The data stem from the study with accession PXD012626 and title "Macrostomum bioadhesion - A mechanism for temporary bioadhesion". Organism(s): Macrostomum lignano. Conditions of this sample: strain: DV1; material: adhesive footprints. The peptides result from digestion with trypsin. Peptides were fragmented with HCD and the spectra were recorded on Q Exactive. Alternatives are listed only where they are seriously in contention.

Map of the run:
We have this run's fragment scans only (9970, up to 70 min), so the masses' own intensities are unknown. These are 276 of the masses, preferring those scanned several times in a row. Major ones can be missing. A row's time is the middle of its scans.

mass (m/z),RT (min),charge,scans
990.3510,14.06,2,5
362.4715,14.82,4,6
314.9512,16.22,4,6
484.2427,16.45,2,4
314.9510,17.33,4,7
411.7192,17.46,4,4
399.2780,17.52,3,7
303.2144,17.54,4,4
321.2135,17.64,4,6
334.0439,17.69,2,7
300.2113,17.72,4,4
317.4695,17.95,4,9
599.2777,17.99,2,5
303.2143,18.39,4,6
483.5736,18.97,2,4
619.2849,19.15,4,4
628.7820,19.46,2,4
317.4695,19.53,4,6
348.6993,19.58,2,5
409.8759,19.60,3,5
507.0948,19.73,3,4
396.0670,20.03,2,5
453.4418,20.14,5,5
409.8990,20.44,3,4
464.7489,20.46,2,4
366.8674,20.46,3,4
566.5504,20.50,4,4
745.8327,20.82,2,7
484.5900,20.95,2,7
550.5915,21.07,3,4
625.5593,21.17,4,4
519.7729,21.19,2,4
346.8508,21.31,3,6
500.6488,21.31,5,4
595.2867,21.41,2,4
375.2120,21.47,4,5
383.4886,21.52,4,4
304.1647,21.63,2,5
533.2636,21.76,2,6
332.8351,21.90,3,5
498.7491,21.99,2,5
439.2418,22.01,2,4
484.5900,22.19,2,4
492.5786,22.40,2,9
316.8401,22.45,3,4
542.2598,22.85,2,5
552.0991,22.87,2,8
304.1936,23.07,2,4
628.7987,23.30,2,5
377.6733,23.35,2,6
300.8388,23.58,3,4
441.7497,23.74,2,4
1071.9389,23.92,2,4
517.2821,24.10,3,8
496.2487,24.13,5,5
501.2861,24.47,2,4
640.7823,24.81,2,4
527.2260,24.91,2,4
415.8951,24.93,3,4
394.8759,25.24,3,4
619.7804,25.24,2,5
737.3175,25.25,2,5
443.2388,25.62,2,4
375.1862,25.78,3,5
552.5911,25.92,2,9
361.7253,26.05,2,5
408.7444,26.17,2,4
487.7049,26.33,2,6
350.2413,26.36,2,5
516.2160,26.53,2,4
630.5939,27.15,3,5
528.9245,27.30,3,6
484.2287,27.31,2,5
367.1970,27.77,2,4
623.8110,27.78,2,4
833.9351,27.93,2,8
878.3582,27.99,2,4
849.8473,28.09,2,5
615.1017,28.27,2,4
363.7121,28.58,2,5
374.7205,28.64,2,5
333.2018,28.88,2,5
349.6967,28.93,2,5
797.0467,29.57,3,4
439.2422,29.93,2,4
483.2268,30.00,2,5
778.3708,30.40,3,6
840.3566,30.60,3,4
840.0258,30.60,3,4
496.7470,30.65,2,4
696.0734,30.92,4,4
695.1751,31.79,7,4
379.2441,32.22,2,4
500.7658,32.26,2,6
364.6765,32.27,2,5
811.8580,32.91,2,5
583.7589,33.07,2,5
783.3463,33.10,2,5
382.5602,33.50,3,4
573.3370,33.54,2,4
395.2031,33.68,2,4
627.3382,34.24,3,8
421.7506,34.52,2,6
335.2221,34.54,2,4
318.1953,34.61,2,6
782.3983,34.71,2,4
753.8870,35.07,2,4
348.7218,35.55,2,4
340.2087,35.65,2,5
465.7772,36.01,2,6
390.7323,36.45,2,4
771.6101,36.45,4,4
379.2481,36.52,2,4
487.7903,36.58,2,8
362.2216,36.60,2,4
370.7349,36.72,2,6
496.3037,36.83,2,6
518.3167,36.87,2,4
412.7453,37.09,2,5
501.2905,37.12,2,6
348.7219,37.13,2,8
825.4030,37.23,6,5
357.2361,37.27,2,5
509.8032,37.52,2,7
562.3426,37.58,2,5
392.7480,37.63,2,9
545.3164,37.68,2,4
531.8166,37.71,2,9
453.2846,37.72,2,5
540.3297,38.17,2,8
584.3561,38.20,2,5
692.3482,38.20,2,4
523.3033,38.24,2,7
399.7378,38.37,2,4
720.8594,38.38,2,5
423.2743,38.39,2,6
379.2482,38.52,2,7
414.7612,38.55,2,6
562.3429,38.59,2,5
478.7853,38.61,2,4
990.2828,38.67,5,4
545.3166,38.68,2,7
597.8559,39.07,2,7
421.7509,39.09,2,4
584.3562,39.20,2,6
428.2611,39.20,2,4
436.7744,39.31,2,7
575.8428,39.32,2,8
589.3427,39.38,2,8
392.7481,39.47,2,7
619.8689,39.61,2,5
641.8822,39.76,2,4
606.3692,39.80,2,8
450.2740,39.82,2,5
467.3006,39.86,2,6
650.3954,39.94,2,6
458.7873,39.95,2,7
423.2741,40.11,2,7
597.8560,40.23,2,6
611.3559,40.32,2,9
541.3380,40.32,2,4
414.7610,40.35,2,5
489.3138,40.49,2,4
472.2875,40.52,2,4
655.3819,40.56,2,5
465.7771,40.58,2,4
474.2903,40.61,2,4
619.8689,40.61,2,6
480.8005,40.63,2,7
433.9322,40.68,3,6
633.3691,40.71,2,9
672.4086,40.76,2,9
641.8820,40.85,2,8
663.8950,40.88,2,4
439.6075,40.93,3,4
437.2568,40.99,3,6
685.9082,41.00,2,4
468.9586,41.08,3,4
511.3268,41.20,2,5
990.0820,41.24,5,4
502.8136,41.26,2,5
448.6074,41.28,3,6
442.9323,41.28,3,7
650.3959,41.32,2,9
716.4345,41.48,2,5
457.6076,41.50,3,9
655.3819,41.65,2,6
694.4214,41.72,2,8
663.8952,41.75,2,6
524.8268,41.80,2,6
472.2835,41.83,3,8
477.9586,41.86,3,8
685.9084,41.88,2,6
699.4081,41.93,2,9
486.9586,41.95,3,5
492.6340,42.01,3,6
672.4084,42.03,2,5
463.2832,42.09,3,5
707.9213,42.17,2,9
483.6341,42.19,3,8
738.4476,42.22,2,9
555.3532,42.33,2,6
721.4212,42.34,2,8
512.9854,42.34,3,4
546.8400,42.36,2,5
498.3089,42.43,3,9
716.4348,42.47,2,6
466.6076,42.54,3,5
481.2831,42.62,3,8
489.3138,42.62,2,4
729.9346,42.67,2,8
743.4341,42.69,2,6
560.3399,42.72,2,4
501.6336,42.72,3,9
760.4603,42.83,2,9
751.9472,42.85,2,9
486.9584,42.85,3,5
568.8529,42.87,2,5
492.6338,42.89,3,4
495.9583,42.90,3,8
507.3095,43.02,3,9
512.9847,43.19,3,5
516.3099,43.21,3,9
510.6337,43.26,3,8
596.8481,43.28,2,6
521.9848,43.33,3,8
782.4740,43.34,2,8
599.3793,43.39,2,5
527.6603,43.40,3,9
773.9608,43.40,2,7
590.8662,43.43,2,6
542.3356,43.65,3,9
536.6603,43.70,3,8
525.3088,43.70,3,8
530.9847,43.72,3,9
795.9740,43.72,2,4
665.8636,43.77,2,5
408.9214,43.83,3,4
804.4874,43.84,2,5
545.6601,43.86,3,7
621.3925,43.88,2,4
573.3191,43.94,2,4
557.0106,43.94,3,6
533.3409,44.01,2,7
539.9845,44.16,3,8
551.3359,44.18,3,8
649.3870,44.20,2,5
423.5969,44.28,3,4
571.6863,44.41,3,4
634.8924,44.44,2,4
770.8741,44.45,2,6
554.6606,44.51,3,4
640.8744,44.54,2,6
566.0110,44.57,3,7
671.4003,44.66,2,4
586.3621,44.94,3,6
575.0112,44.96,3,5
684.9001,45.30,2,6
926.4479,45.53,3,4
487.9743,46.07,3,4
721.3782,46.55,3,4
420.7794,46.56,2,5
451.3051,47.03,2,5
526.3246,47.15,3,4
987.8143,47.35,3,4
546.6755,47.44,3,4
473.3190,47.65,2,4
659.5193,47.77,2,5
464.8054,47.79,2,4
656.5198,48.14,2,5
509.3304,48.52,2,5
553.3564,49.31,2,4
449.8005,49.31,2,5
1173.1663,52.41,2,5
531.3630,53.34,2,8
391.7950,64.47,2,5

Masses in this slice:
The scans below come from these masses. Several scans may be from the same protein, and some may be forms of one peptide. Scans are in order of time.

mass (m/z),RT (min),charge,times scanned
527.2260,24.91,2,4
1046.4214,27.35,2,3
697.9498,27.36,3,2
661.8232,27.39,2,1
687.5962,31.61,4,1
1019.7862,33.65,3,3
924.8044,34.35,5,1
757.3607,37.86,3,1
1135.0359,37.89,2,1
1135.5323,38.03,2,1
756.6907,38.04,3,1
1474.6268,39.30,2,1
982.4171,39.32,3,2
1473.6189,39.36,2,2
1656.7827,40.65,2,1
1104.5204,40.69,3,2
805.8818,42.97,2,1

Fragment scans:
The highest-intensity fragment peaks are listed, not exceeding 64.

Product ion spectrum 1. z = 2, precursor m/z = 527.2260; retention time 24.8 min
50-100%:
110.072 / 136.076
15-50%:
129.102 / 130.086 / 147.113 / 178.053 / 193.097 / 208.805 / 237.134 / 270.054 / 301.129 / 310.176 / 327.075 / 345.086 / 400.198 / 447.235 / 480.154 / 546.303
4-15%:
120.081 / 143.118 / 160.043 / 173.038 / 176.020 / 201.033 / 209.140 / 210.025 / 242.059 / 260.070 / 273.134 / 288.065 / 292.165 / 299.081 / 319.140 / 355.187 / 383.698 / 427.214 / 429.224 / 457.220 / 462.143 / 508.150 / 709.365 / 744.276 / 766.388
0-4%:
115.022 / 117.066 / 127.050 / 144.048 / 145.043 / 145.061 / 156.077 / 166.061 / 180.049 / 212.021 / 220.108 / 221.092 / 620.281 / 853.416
Peptide call: C[Pyro-carbamidomethyl]GSGYVHYK, probability 0.75
Source protein: SCO-spondin (BOX15_Mlig000138g1, A0A267FNX5), if the peptide is right
Peak labels: 110.072 (imm(H)); 117.066 (int GS-CO); 127.050 (int GS-H2O); 129.102 (y1-H2O); 130.086 (y1-NH3); 136.076 (imm(Y)); 145.061 (int GS); 147.113 (y1); 173.038 (a2); 193.097 (int GY-CO); 201.033 (b2); 209.140 (int VH-CO); 221.092 (int GY); 237.134 (int VH); 260.070 (a3); 270.054 (b3-H2O); 273.134 (int HY-CO); 288.065 (b3); 292.165 (y2-H2O); 301.129 (int HY); 310.176 (y2); 327.075 (b4-H2O); 345.086 (b4); 355.187 (y5²⁺); 383.698 (y6²⁺); 400.198 (int YVH); 427.214 (y7²⁺); 429.224 (y3-H2O); 447.235 (y3); 457.220 (int GYVH); 480.154 (a5); 508.150 (b5); 546.303 (y4); 709.365 (y5); 744.276 (b7); 766.388 (y6); 853.416 (y7)

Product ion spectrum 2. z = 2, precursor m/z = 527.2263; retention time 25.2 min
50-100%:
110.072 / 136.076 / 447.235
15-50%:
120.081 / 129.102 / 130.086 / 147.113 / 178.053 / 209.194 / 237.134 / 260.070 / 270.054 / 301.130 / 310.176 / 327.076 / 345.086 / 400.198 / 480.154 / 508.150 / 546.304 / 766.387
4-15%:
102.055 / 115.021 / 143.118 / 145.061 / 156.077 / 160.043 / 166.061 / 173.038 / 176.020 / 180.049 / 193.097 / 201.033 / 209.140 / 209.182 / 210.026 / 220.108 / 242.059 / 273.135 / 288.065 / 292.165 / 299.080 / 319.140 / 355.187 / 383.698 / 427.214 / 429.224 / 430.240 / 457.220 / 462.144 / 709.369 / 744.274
Peptide call: C[Pyro-carbamidomethyl]GSGYVHYK, probability 0.75
Source protein: SCO-spondin (BOX15_Mlig000138g1, A0A267FNX5), if the peptide is right
Peak labels: 110.072 (imm(H)); 129.102 (y1-H2O); 130.086 (y1-NH3); 136.076 (imm(Y)); 145.061 (int GS); 147.113 (y1); 173.038 (a2); 201.033 (b2); 209.140 (int VH-CO); 237.134 (int VH); 260.070 (a3); 270.054 (b3-H2O); 273.135 (int HY-CO); 288.065 (b3); 292.165 (y2-H2O); 301.130 (int HY); 310.176 (y2); 327.076 (b4-H2O); 345.086 (b4); 355.187 (y5²⁺); 383.698 (y6²⁺); 400.198 (int YVH); 427.214 (y7²⁺); 429.224 (y3-H2O); 447.235 (y3); 457.220 (int GYVH); 480.154 (a5); 508.150 (b5); 546.304 (y4); 709.369 (y5); 744.274 (b7); 766.387 (y6)

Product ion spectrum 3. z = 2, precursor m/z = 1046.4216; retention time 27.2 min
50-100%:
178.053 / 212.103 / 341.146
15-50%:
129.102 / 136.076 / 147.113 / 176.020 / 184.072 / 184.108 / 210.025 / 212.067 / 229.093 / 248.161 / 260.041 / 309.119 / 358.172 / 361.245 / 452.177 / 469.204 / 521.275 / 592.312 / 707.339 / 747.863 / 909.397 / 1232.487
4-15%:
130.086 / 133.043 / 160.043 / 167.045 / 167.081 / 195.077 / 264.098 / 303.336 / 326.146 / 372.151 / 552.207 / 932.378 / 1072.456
Peptide call: NNPNEQYC[Carbamidomethyl]YSDDAC[Carbamidomethyl]LTK, probability 0.99
Source protein: SCO-spondin (BOX15_Mlig000138g1, A0A267FNX5)
Peak labels: 129.102 (y1-H2O); 130.086 (y1-NH3); 133.043 (imm(C(cam))); 136.076 (imm(Y)); 147.113 (y1); 184.108 (int NP-CO); 212.067 (b2-NH3); 212.103 (int NP); 229.093 (b2); 248.161 (y2); 309.119 (b3-NH3); 326.146 (b3); 341.146 (int PNE); 361.245 (y3); 372.151 (int NEQ); 469.204 (int PNEQ); 521.275 (y4); 552.207 (b5-NH3); 592.312 (y5); 707.339 (y6); 909.397 (y8); 932.378 (y15²⁺); 1072.456 (y9); 1232.487 (y10)

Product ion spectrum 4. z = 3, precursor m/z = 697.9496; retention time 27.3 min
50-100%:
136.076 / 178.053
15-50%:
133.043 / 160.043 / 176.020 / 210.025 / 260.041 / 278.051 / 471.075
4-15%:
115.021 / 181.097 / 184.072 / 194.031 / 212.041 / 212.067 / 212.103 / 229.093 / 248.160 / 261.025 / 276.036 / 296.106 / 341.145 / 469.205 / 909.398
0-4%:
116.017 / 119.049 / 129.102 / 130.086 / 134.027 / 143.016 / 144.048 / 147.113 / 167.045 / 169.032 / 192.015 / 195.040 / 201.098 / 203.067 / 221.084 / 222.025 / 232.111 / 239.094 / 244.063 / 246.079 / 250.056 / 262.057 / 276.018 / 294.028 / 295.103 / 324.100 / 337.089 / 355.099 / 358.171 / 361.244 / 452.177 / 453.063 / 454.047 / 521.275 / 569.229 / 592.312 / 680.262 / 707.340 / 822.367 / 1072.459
The same neutral mass as scan 3, at another charge and at about the same time. Shared peaks include that scan's y1, y2, y3, y4, y5, y6, y8 and y9.
Peptide call: NNPNEQYC[Carbamidomethyl]YSDDAC[Carbamidomethyl]LTK, probability 0.99
Source protein: SCO-spondin (BOX15_Mlig000138g1, A0A267FNX5)
Peak labels: 129.102 (y1-H2O); 130.086 (y1-NH3); 133.043 (imm(C(cam))); 136.076 (imm(Y)); 147.113 (y1); 201.098 (a2); 212.067 (b2-NH3); 229.093 (b2); 248.160 (y2); 341.145 (int PNE); 361.244 (y3); 469.205 (int PNEQ); 521.275 (y4); 569.229 (b5); 592.312 (y5); 680.262 (b6-NH3); 707.340 (y6); 822.367 (y7); 909.398 (y8); 1072.459 (y9)

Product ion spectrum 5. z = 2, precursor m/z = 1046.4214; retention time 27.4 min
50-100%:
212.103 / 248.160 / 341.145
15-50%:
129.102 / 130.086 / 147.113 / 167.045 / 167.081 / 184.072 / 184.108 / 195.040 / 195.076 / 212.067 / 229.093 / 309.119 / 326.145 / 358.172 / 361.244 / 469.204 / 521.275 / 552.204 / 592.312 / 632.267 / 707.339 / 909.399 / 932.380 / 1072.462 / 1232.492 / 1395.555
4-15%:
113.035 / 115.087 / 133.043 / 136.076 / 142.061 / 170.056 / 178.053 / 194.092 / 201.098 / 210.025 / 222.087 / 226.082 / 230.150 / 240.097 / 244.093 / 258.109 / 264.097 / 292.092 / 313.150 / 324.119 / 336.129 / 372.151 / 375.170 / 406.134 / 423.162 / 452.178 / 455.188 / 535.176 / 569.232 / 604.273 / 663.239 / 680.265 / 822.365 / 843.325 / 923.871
The same precursor as scan 3 and at about the same time. The peaks in common include scan 3's y3, y4, y5, y6, y8, y9, y10 and y15²⁺.
Peptide call: NNPNEQYC[Carbamidomethyl]YSDDAC[Carbamidomethyl]LTK, probability 0.99
Source protein: SCO-spondin (BOX15_Mlig000138g1, A0A267FNX5)
Peak labels: 129.102 (y1-H2O); 130.086 (y1-NH3); 133.043 (imm(C(cam))); 136.076 (imm(Y)); 147.113 (y1); 184.108 (int NP-CO); 201.098 (a2); 212.067 (b2-NH3); 212.103 (int NP); 226.082 (int NE-H2O); 229.093 (b2); 230.150 (y2-H2O); 240.097 (int EQ-H2O); 244.093 (int NE); 248.160 (y2); 258.109 (int EQ); 309.119 (b3-NH3); 326.145 (b3); 341.145 (int PNE); 361.244 (y3); 372.151 (int NEQ); 375.170 (int C[Carbamidomethyl]LT); 423.162 (b4-NH3); 455.188 (int NPNE); 469.204 (int PNEQ); 521.275 (y4); 552.204 (b5-NH3); 569.232 (b5); 592.312 (y5); 632.267 (int PNEQY); 680.265 (b6-NH3); 707.339 (y6); 822.365 (y7); 843.325 (b7-NH3); 909.399 (y8); 923.871 (y15-NH3²⁺); 932.380 (y15²⁺); 1072.462 (y9); 1232.492 (y10); 1395.555 (y11)

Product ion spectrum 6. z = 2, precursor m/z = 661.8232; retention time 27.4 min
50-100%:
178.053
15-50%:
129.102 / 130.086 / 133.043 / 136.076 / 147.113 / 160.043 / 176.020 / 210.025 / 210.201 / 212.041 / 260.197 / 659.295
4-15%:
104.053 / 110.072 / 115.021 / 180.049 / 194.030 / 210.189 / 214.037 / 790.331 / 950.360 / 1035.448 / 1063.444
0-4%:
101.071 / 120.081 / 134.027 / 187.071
Peptide call: RC[Carbamidomethyl]VQDMC[Carbamidomethyl]ILK, probability 0.95
Source protein: SCO-spondin (BOX15_Mlig000138g1, A0A267FNX5)
Peak labels: 101.071 (imm(Q)); 104.053 (imm(M)); 129.102 (y1-H2O); 130.086 (y1-NH3); 133.043 (imm(C(cam))); 147.113 (y1); 260.197 (y2); 659.295 (b5); 790.331 (b6); 950.360 (b7); 1035.448 (a8); 1063.444 (b8)

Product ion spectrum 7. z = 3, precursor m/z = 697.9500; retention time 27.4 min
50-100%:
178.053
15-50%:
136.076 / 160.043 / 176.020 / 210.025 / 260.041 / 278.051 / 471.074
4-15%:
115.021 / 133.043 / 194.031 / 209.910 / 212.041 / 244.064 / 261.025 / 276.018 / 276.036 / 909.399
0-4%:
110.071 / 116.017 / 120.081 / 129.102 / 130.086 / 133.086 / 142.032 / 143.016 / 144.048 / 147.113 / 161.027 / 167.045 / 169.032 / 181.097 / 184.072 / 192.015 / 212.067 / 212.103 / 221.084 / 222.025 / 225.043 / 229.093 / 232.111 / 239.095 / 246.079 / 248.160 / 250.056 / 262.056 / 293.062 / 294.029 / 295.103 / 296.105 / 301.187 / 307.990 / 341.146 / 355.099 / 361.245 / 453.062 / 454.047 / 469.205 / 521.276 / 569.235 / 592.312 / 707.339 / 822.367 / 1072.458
Same neutral mass as scan 5, in a different charge state and at about the same time. The peaks in common include that scan's y2, y3, y4, y5, y6, y7, y8 and y9.
Peptide call: NNPNEQYC[Carbamidomethyl]YSDDAC[Carbamidomethyl]LTK, probability 0.90
Source protein: SCO-spondin (BOX15_Mlig000138g1, A0A267FNX5)
Peak labels: 129.102 (y1-H2O); 130.086 (y1-NH3); 133.043 (imm(C(cam))); 136.076 (imm(Y)); 147.113 (y1); 212.067 (b2-NH3); 229.093 (b2); 248.160 (y2); 361.245 (y3); 521.276 (y4); 569.235 (b5); 592.312 (y5); 707.339 (y6); 822.367 (y7); 909.399 (y8); 1072.458 (y9)

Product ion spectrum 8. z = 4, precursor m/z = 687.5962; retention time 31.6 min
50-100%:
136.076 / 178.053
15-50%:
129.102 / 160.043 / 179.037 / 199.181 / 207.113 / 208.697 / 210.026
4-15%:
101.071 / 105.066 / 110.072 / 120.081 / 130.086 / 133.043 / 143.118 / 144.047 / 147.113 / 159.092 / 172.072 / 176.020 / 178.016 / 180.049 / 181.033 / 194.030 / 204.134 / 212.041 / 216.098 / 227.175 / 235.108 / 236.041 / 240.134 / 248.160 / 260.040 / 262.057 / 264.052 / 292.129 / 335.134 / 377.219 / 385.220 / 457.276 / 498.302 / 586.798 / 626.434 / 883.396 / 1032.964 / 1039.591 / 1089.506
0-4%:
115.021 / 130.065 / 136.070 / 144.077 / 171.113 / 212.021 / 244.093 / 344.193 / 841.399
Peptide call: LLSQKIEGLC[Carbamidomethyl]GNFDSKTENDLHTK, probability 0.90
Source protein: SCO-spondin (BOX15_Mlig000138g1, A0A267FNX5)
Peak labels: 101.071 (imm(Q)); 110.072 (imm(H)); 120.081 (imm(F)); 129.102 (y1-H2O); 130.086 (y1-NH3); 133.043 (imm(C(cam))); 147.113 (y1); 199.181 (a2); 227.175 (b2); 248.160 (y2); 385.220 (y3); 498.302 (y4); 586.798 (y10²⁺); 883.396 (y15²⁺); 1032.964 (y18²⁺); 1089.506 (y19²⁺)

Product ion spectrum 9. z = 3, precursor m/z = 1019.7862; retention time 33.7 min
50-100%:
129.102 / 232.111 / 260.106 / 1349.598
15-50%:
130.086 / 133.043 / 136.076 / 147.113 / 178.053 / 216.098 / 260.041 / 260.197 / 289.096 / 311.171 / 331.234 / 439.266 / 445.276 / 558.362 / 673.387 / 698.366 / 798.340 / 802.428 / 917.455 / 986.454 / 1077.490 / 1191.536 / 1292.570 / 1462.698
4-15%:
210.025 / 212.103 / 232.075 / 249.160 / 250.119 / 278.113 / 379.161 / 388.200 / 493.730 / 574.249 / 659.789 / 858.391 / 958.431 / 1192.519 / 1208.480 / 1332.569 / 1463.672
Peptide call: C[Carbamidomethyl]VKPNVC[Carbamidomethyl]QC[Carbamidomethyl]ATNYLGTNC[Carbamidomethyl]DEDLNAIK, probability 0.99
Source protein: SCO-spondin (BOX15_Mlig000138g1, A0A267FNX5)
Peak labels: 129.102 (y1-H2O); 130.086 (y1-NH3); 133.043 (a1); 136.076 (imm(Y)); 147.113 (y1); 212.103 (int PN); 216.098 (int TN); 232.075 (int C[Carbamidomethyl]A); 232.111 (a2); 250.119 (int NY-CO); 260.106 (b2); 260.197 (y2); 278.113 (int NY); 289.096 (int C[Carbamidomethyl]Q); 311.171 (int PNV); 331.234 (y3); 379.161 (int TNY); 388.200 (b3); 439.266 (int VKPN); 445.276 (y4); 493.730 (b8²⁺); 558.362 (y5); 659.789 (b11²⁺); 673.387 (y6); 698.366 (b6); 798.340 (b13²⁺); 802.428 (y7); 858.391 (b7); 917.455 (y8); 986.454 (b8); 1077.490 (y9); 1191.536 (y10); 1292.570 (y11); 1332.569 (y12-NH3); 1349.598 (y12); 1462.698 (y13)

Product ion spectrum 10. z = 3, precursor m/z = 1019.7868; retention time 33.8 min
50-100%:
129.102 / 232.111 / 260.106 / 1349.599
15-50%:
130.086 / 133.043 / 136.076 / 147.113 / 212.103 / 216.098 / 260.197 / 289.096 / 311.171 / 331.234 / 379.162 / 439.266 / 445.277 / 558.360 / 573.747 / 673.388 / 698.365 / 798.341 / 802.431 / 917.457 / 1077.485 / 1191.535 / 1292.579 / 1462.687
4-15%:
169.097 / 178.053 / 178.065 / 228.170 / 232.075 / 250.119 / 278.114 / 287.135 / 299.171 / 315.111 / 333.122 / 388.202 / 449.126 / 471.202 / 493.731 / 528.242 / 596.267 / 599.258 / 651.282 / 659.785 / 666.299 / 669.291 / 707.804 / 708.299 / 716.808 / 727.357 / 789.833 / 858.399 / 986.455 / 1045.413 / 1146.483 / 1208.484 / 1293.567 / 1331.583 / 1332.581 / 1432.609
Same precursor as scan 9 and at about the same time. Shared peaks include that scan's y6, y7, y8, y9, y10, y11, y12 and y13.
Peptide call: C[Carbamidomethyl]VKPNVC[Carbamidomethyl]QC[Carbamidomethyl]ATNYLGTNC[Carbamidomethyl]DEDLNAIK, probability 0.99
Source protein: SCO-spondin (BOX15_Mlig000138g1, A0A267FNX5)
Peak labels: 129.102 (y1-H2O); 130.086 (y1-NH3); 133.043 (a1); 136.076 (imm(Y)); 147.113 (y1); 212.103 (int PN); 216.098 (int TN); 228.170 (int VK); 232.075 (int C[Carbamidomethyl]A); 232.111 (a2); 250.119 (int NY-CO); 260.106 (b2); 260.197 (y2); 278.114 (int NY); 287.135 (int ATN); 289.096 (int C[Carbamidomethyl]Q); 299.171 (int LNA); 311.171 (int PNV); 315.111 (int C[Carbamidomethyl]AT-H2O); 331.234 (y3); 333.122 (int C[Carbamidomethyl]AT); 379.162 (int TNY); 388.202 (b3); 439.266 (int VKPN); 445.277 (y4); 449.126 (int C[Carbamidomethyl]QC[Carbamidomethyl]); 471.202 (int PNVC[Carbamidomethyl]); 493.731 (b8²⁺); 558.360 (y5); 573.747 (b9²⁺); 596.267 (y10²⁺); 599.258 (int PNVC[Carbamidomethyl]Q); 659.785 (b11²⁺); 666.299 (y12-H2O²⁺); 673.388 (y6); 698.365 (b6); 707.804 (b12-H2O²⁺); 708.299 (b12-NH3²⁺); 716.808 (b12²⁺); 789.833 (b13-NH3²⁺); 798.341 (b13²⁺); 802.431 (y7); 858.399 (b7); 917.457 (y8); 986.455 (b8); 1077.485 (y9); 1146.483 (b9); 1191.535 (y10); 1292.579 (y11); 1331.583 (y12-H2O); 1332.581 (y12-NH3); 1349.599 (y12); 1432.609 (b12); 1462.687 (y13)

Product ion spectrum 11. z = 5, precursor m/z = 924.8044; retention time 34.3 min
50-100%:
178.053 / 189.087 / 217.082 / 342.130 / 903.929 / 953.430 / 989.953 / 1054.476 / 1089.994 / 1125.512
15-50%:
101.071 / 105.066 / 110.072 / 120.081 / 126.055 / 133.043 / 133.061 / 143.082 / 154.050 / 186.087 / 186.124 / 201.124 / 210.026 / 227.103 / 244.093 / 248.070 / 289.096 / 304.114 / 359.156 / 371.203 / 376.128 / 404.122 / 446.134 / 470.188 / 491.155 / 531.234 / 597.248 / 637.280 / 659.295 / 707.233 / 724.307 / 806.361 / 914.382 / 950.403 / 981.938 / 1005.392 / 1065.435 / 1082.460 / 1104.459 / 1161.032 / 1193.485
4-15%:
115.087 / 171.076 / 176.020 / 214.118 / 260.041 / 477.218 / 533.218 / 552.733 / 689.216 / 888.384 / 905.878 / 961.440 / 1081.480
Peptide call: SESC[Carbamidomethyl]QDIANVPIHC[Carbamidomethyl]ESPEDQAAAEGDC[Carbamidomethyl]RPINNVFFQC[Carbamidomethyl]HSK as its M+3 isotope, probability 0.90
Source protein: SCO-spondin (BOX15_Mlig000138g1, A0A267FNX5)
Peak labels: 101.071 (imm(Q)); 110.072 (imm(H)); 115.087 (int AA-CO); 120.081 (imm(F)); 133.043 (imm(C(cam))); 143.082 (int AA); 186.087 (int AN); 186.124 (int NV-CO); 189.087 (a2); 214.118 (int NV); 217.082 (b2); 227.103 (int PE); 244.093 (int QD); 248.070 (int SC[Carbamidomethyl]); 289.096 (int C[Carbamidomethyl]Q); 304.114 (b3); 342.130 (int PED); 371.203 (y3); 376.128 (int SC[Carbamidomethyl]Q); 404.122 (int C[Carbamidomethyl]QD); 446.134 (b4-H2O); 470.188 (int PEDQ); 477.218 (y7²⁺); 491.155 (int SC[Carbamidomethyl]QD); 531.234 (y4); 637.280 (int PIHC[Carbamidomethyl]E); 659.295 (y5); 689.216 (b6-H2O); 707.233 (b6); 724.307 (int PIHC[Carbamidomethyl]ES); 806.361 (y6); 903.929 (y14²⁺); 905.878 (b16-NH3²⁺); 914.382 (b16²⁺); 953.430 (y7); 961.440 (y15²⁺); 989.953 (y16²⁺); 1005.392 (b9); 1054.476 (y17²⁺); 1081.480 (y18-NH3²⁺); 1089.994 (y18²⁺); 1104.459 (b10); 1125.512 (y19²⁺); 1161.032 (y20²⁺)

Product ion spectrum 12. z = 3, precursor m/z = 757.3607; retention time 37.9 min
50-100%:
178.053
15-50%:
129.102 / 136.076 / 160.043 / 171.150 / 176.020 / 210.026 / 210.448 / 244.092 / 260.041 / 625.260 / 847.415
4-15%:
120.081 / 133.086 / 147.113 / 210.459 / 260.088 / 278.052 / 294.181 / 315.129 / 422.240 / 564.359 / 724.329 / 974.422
Peptide call: GSDMIAPPVQVAQSYVSGSC[Carbamidomethyl]SK as its M+2 isotope, probability 0.90
Source protein: SCO-spondin (BOX15_Mlig000138g1, A0A267FNX5)
Peak labels: 129.102 (y1-H2O); 136.076 (imm(Y)); 147.113 (y1); 260.088 (b3); 294.181 (int PPV); 422.240 (int PPVQ); 625.260 (y6); 724.329 (y7); 847.415 (y16²⁺); 974.422 (y9)

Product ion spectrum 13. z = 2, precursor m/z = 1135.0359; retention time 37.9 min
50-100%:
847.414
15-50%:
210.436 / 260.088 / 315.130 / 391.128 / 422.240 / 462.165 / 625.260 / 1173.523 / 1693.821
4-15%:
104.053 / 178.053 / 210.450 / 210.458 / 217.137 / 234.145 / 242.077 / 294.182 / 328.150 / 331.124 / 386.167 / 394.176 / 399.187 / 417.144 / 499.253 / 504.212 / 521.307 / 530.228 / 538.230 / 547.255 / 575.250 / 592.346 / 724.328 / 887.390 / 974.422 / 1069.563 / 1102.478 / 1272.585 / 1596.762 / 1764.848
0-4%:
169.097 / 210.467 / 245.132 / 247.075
Peptide call: GSDMIAPPVQVAQSYVSGSC[Carbamidomethyl]SK as its M+1 isotope, probability 0.99
Source protein: SCO-spondin (BOX15_Mlig000138g1, A0A267FNX5)
Peak labels: 104.053 (imm(M)); 169.097 (int AP); 217.137 (int MI-CO); 234.145 (y2); 242.077 (b3-H2O); 245.132 (int MI); 247.075 (int DM); 260.088 (b3); 294.182 (int PPV); 391.128 (b4); 394.176 (y3); 422.240 (int PPVQ); 504.212 (b5); 521.307 (int PPVQV); 538.230 (y5); 547.255 (a6); 575.250 (b6); 592.346 (int PPVQVA); 625.260 (y6); 724.328 (y7); 847.414 (y16²⁺); 887.390 (y8); 974.422 (y9); 1102.478 (y10); 1173.523 (y11); 1272.585 (y12); 1596.762 (y15); 1693.821 (y16); 1764.848 (y17)

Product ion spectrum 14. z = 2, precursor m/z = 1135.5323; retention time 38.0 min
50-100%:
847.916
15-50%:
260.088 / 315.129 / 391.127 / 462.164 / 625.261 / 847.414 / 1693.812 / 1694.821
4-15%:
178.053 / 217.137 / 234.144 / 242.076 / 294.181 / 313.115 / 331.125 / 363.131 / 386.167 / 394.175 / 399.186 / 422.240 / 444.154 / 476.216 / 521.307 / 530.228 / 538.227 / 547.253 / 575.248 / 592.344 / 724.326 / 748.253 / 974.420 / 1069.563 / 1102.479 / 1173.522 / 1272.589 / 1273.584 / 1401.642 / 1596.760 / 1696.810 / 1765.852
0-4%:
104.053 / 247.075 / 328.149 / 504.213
Peptide call: GSDMIAPPVQVAQSYVSGSC[Carbamidomethyl]SK as its M+2 isotope, probability 0.90; alternatively GSDMIAPPVQ[Deamidated]VAQSYVSGSC[Carbamidomethyl]SK as its M+1 isotope, probability 0.10
Source protein: SCO-spondin (BOX15_Mlig000138g1, A0A267FNX5)
Peak labels, taking the likeliest candidate: 104.053 (imm(M)); 234.144 (y2); 242.076 (b3-H2O); 260.088 (b3); 294.181 (int PPV); 363.131 (a4); 391.127 (b4); 394.175 (y3); 422.240 (int PPVQ); 476.216 (a5); 504.213 (b5); 521.307 (int PPVQV); 538.227 (y5); 547.253 (a6); 575.248 (b6); 592.344 (int PPVQVA); 625.261 (y6); 724.326 (y7); 847.414 (y16²⁺); 847.916 (y16²⁺ isotope); 974.420 (y9); 1102.479 (y10); 1173.522 (y11); 1272.589 (y12); 1273.584 (y12 isotope); 1596.760 (y15); 1693.812 (y16); 1694.821 (y16 isotope)

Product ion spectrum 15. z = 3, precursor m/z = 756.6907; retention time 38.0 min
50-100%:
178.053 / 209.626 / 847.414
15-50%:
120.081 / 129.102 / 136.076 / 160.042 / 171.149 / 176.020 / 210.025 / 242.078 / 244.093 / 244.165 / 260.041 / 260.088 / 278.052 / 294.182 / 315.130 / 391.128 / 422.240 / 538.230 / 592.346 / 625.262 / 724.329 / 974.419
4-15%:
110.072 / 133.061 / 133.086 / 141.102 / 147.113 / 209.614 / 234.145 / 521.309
Peptide call: GSDMIAPPVQVAQSYVSGSC[Carbamidomethyl]SK, probability 0.90
Source protein: SCO-spondin (BOX15_Mlig000138g1, A0A267FNX5)
Peak labels: 129.102 (y1-H2O); 136.076 (imm(Y)); 147.113 (y1); 234.145 (y2); 242.078 (b3-H2O); 260.088 (b3); 294.182 (int PPV); 391.128 (b4); 422.240 (int PPVQ); 521.309 (int PPVQV); 538.230 (y5); 592.346 (int PPVQVA); 625.262 (y6); 724.329 (y7); 847.414 (y16²⁺); 974.419 (y9)

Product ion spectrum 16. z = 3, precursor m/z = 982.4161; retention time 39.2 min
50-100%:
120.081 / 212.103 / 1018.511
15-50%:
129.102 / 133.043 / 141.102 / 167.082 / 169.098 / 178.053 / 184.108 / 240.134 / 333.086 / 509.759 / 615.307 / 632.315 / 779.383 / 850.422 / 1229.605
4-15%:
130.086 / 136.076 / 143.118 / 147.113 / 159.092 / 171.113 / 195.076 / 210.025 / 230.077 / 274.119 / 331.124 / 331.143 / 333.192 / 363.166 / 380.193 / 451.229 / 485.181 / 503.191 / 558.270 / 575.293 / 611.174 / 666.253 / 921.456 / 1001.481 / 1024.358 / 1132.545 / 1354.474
Peptide call: GLC[Carbamidomethyl]GDYDGDATNDFGSAPNPAAFGNQWK, probability 0.99
Source protein: SCO-spondin (BOX15_Mlig000138g1, A0A267FNX5)
Peak labels: 120.081 (imm(F)); 129.102 (y1-H2O); 130.086 (y1-NH3); 133.043 (imm(C(cam))); 136.076 (imm(Y)); 141.102 (int AP-CO); 143.118 (a2); 147.113 (y1); 159.092 (imm(W)); 169.098 (int AP); 171.113 (b2); 184.108 (int PN-CO); 212.103 (int PN); 230.077 (int ND); 240.134 (int PAA); 274.119 (int LC[Carbamidomethyl]); 331.124 (int TND); 331.143 (b3); 333.086 (int C[Carbamidomethyl]GD); 333.192 (y2); 363.166 (int FGSA); 380.193 (int APNP); 451.229 (int PNPAA); 485.181 (b5-H2O); 503.191 (b5); 509.759 (y9²⁺); 558.270 (y4-NH3); 575.293 (y4); 615.307 (y11²⁺); 632.315 (y5); 666.253 (b6); 779.383 (y6); 850.422 (y7); 921.456 (y8); 1001.481 (y9-NH3); 1018.511 (y9); 1024.358 (b10); 1132.545 (y10); 1229.605 (y11); 1354.474 (b13)

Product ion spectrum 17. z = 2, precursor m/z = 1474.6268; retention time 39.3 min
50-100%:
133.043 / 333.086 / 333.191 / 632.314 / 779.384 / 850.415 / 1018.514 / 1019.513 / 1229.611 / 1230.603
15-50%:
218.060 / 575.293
Peptide call: GLC[Carbamidomethyl]GDYDGDATNDFGSAPNPAAFGNQWK as its M+3 isotope, probability 0.85
Source protein: SCO-spondin (BOX15_Mlig000138g1, A0A267FNX5)
Peak labels: 133.043 (imm(C(cam))); 218.060 (int C[Carbamidomethyl]G); 333.086 (int C[Carbamidomethyl]GD); 333.191 (y2); 575.293 (y4); 632.314 (y5); 779.384 (y6); 850.415 (y7); 1018.514 (y9); 1019.513 (y9 isotope); 1229.611 (y11)

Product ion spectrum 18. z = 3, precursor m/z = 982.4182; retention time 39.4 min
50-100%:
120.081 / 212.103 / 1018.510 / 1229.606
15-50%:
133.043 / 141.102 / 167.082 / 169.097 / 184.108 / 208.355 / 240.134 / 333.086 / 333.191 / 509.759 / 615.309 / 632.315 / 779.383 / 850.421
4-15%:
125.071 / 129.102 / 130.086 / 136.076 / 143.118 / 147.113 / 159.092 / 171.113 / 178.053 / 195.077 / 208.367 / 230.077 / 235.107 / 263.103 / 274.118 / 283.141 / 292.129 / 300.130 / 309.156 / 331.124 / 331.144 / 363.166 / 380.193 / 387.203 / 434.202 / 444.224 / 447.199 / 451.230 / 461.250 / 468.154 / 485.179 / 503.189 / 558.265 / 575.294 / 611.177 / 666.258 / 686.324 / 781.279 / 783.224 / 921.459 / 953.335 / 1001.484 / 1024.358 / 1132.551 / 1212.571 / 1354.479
The same precursor as scan 16 and at about the same time. Shared peaks include scan 16's y6, y7, y8, y9, y9²⁺, y10, y11 and y11²⁺.
Peptide call: GLC[Carbamidomethyl]GDYDGDATNDFGSAPNPAAFGNQWK, probability 0.99
Source protein: SCO-spondin (BOX15_Mlig000138g1, A0A267FNX5)
Peak labels: 120.081 (imm(F)); 129.102 (y1-H2O); 130.086 (y1-NH3); 133.043 (imm(C(cam))); 136.076 (imm(Y)); 141.102 (int AP-CO); 143.118 (a2); 147.113 (y1); 159.092 (imm(W)); 169.097 (int AP); 171.113 (b2); 184.108 (int PN-CO); 212.103 (int PN); 230.077 (int ND); 235.107 (int DF-CO); 240.134 (int PAA); 263.103 (int DF); 274.118 (int FGS-H2O); 283.141 (int APN); 292.129 (int FGS); 300.130 (int GNQ); 309.156 (int PNP); 331.124 (int TND); 331.144 (b3); 333.086 (int C[Carbamidomethyl]GD); 333.191 (y2); 363.166 (int FGSA); 380.193 (int APNP); 387.203 (int PAAF); 444.224 (y3-NH3); 447.199 (int FGNQ); 451.230 (int PNPAA); 461.250 (y3); 485.179 (b5-H2O); 503.189 (b5); 509.759 (y9²⁺); 558.265 (y4-NH3); 575.294 (y4); 615.309 (y11²⁺); 632.315 (y5); 666.258 (b6); 779.383 (y6); 781.279 (b7); 850.421 (y7); 921.459 (y8); 953.335 (b9); 1001.484 (y9-NH3); 1018.510 (y9); 1024.358 (b10); 1132.551 (y10); 1212.571 (y11-NH3); 1229.606 (y11); 1354.479 (b13)

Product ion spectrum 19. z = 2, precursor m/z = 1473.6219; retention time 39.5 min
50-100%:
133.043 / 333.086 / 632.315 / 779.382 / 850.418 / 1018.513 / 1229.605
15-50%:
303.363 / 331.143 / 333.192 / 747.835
Peptide call: GLC[Carbamidomethyl]GDYDGDATNDFGSAPNPAAFGNQWK as its M+1 isotope, probability 0.80; alternatively GLC[Carbamidomethyl]GDYDGDATN[Deamidated]DFGSAPNPAAFGNQWK, probability 0.05
Source protein: SCO-spondin (BOX15_Mlig000138g1, A0A267FNX5)
Peak labels, taking the likeliest candidate: 133.043 (imm(C(cam))); 331.143 (b3); 333.086 (int C[Carbamidomethyl]GD); 333.192 (y2); 632.315 (y5); 779.382 (y6); 850.418 (y7); 1018.513 (y9); 1229.605 (y11)

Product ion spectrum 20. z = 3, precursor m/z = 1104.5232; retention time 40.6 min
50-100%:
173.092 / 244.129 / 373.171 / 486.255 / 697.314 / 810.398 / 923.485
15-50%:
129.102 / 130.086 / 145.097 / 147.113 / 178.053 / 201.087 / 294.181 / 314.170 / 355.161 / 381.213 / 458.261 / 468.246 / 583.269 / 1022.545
Peptide call: TAAELPSPGSTSQSLSGVDDC[Carbamidomethyl]TQVLLNSDSFK, probability 0.90
Source protein: SCO-spondin (BOX15_Mlig000138g1, A0A267FNX5)
Peak labels: 129.102 (y1-H2O); 130.086 (y1-NH3); 145.097 (a2); 147.113 (y1); 173.092 (b2); 201.087 (int AE); 244.129 (b3); 294.181 (y2); 314.170 (int AEL); 355.161 (b4-H2O); 373.171 (b4); 381.213 (y3); 458.261 (a5); 468.246 (b5-H2O); 486.255 (b5); 583.269 (y5); 697.314 (y6); 810.398 (y7); 923.485 (y8); 1022.545 (y9)

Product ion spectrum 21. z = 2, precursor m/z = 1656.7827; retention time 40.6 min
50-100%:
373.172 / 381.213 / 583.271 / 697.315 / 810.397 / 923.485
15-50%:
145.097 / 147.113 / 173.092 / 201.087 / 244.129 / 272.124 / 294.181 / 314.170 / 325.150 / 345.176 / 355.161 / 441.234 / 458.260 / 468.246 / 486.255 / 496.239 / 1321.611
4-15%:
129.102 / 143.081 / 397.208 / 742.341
Peptide call: TAAELPSPGSTSQSLSGVDDC[Carbamidomethyl]TQVLLNSDSFK as its M+1 isotope, probability 0.90
Source protein: SCO-spondin (BOX15_Mlig000138g1, A0A267FNX5)
Peak labels: 129.102 (y1-H2O); 143.081 (int AA); 145.097 (a2); 147.113 (y1); 173.092 (b2); 201.087 (int AE); 244.129 (b3); 272.124 (int AAE); 294.181 (y2); 314.170 (int AEL); 345.176 (a4); 355.161 (b4-H2O); 373.172 (b4); 381.213 (y3); 458.260 (a5); 468.246 (b5-H2O); 486.255 (b5); 496.239 (y4); 583.271 (y5); 697.315 (y6); 810.397 (y7); 923.485 (y8); 1321.611 (y25²⁺)

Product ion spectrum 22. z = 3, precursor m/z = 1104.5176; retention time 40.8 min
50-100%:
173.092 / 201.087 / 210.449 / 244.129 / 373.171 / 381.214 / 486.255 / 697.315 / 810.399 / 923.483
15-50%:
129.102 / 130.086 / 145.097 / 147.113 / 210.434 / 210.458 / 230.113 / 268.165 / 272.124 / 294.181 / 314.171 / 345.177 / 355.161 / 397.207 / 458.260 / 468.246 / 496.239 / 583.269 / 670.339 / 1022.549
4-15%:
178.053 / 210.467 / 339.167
The same precursor as scan 20 and at about the same time. Recurring here: that scan's y1, y2, y3, y5, y6, y7, y8 and y9.
Peptide call: TAAELPSPGSTSQSLSGVDDC[Carbamidomethyl]TQVLLNSDSFK, probability 0.90
Source protein: SCO-spondin (BOX15_Mlig000138g1, A0A267FNX5)
Peak labels: 129.102 (y1-H2O); 130.086 (y1-NH3); 145.097 (a2); 147.113 (y1); 173.092 (b2); 201.087 (int AE); 230.113 (int TQ); 244.129 (b3); 272.124 (int AAE); 294.181 (y2); 314.171 (int AEL); 339.167 (int PSPG); 345.177 (a4); 355.161 (b4-H2O); 373.171 (b4); 381.214 (y3); 458.260 (a5); 468.246 (b5-H2O); 486.255 (b5); 496.239 (y4); 583.269 (y5); 670.339 (b7); 697.315 (y6); 810.399 (y7); 923.483 (y8); 1022.549 (y9)

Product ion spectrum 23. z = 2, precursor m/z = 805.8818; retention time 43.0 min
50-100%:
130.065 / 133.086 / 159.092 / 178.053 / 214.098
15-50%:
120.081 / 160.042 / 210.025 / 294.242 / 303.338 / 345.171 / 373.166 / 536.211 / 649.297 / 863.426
Peptide call: WWC[Carbamidomethyl]TITLLNC[Carbamidomethyl]DK as its M+1 isotope, probability 0.90
Source protein: SCO-spondin (BOX15_Mlig000138g1, A0A267FNX5)
Peak labels: 159.092 (imm(W)); 345.171 (a2); 373.166 (b2); 536.211 (y4); 649.297 (y5); 863.426 (y7)

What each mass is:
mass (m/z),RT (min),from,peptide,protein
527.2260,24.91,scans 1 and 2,C[Pyro-carbamidomethyl]GSGYVHYK (uncertain),"SCO-spondin (A0A267FNX5), if the peptide is right"
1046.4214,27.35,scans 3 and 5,NNPNEQYC[Carbamidomethyl]YSDDAC[Carbamidomethyl]LTK,SCO-spondin (A0A267FNX5)
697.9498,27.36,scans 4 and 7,NNPNEQYC[Carbamidomethyl]YSDDAC[Carbamidomethyl]LTK,SCO-spondin (A0A267FNX5)
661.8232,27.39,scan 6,RC[Carbamidomethyl]VQDMC[Carbamidomethyl]ILK,SCO-spondin (A0A267FNX5)
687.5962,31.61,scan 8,LLSQKIEGLC[Carbamidomethyl]GNFDSKTENDLHTK,SCO-spondin (A0A267FNX5)
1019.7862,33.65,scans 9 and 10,C[Carbamidomethyl]VKPNVC[Carbamidomethyl]QC[Carbamidomethyl]ATNYLGTNC[Carbamidomethyl]DEDLNAIK,SCO-spondin (A0A267FNX5)
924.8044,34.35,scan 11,SESC[Carbamidomethyl]QDIANVPIHC[Carbamidomethyl]ESPEDQAAAEGDC[Carbamidomethyl]RPINNVFFQC[Carbamidomethyl]HSK as its M+3 isotope,SCO-spondin (A0A267FNX5)
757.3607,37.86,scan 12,GSDMIAPPVQVAQSYVSGSC[Carbamidomethyl]SK as its M+2 isotope,SCO-spondin (A0A267FNX5)
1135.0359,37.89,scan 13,GSDMIAPPVQVAQSYVSGSC[Carbamidomethyl]SK as its M+1 isotope,SCO-spondin (A0A267FNX5)
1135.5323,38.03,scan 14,GSDMIAPPVQVAQSYVSGSC[Carbamidomethyl]SK as its M+2 isotope,SCO-spondin (A0A267FNX5)
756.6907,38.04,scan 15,GSDMIAPPVQVAQSYVSGSC[Carbamidomethyl]SK,SCO-spondin (A0A267FNX5)
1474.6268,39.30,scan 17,GLC[Carbamidomethyl]GDYDGDATNDFGSAPNPAAFGNQWK as its M+3 isotope,SCO-spondin (A0A267FNX5)
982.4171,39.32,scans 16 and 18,GLC[Carbamidomethyl]GDYDGDATNDFGSAPNPAAFGNQWK,SCO-spondin (A0A267FNX5)
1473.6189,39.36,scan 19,GLC[Carbamidomethyl]GDYDGDATNDFGSAPNPAAFGNQWK as its M+1 isotope (uncertain),SCO-spondin (A0A267FNX5)
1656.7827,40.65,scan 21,TAAELPSPGSTSQSLSGVDDC[Carbamidomethyl]TQVLLNSDSFK as its M+1 isotope,SCO-spondin (A0A267FNX5)
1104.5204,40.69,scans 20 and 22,TAAELPSPGSTSQSLSGVDDC[Carbamidomethyl]TQVLLNSDSFK,SCO-spondin (A0A267FNX5)
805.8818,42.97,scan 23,WWC[Carbamidomethyl]TITLLNC[Carbamidomethyl]DK as its M+1 isotope,SCO-spondin (A0A267FNX5)

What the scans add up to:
- Scans 3, 4, 5, 6, 7, 8, 9, 10, 11, 12, 13, 14, 15, 16, 17, 18, 19, 20, 21, 22 and 23: 9 peptides of SCO-spondin (BOX15_Mlig000138g1, A0A267FNX5). These scans cover residues 162-204, 291-302, 403-470, 479-488 and 774-851 of its 5093 residues. Scans 1 and 2 may belong here too.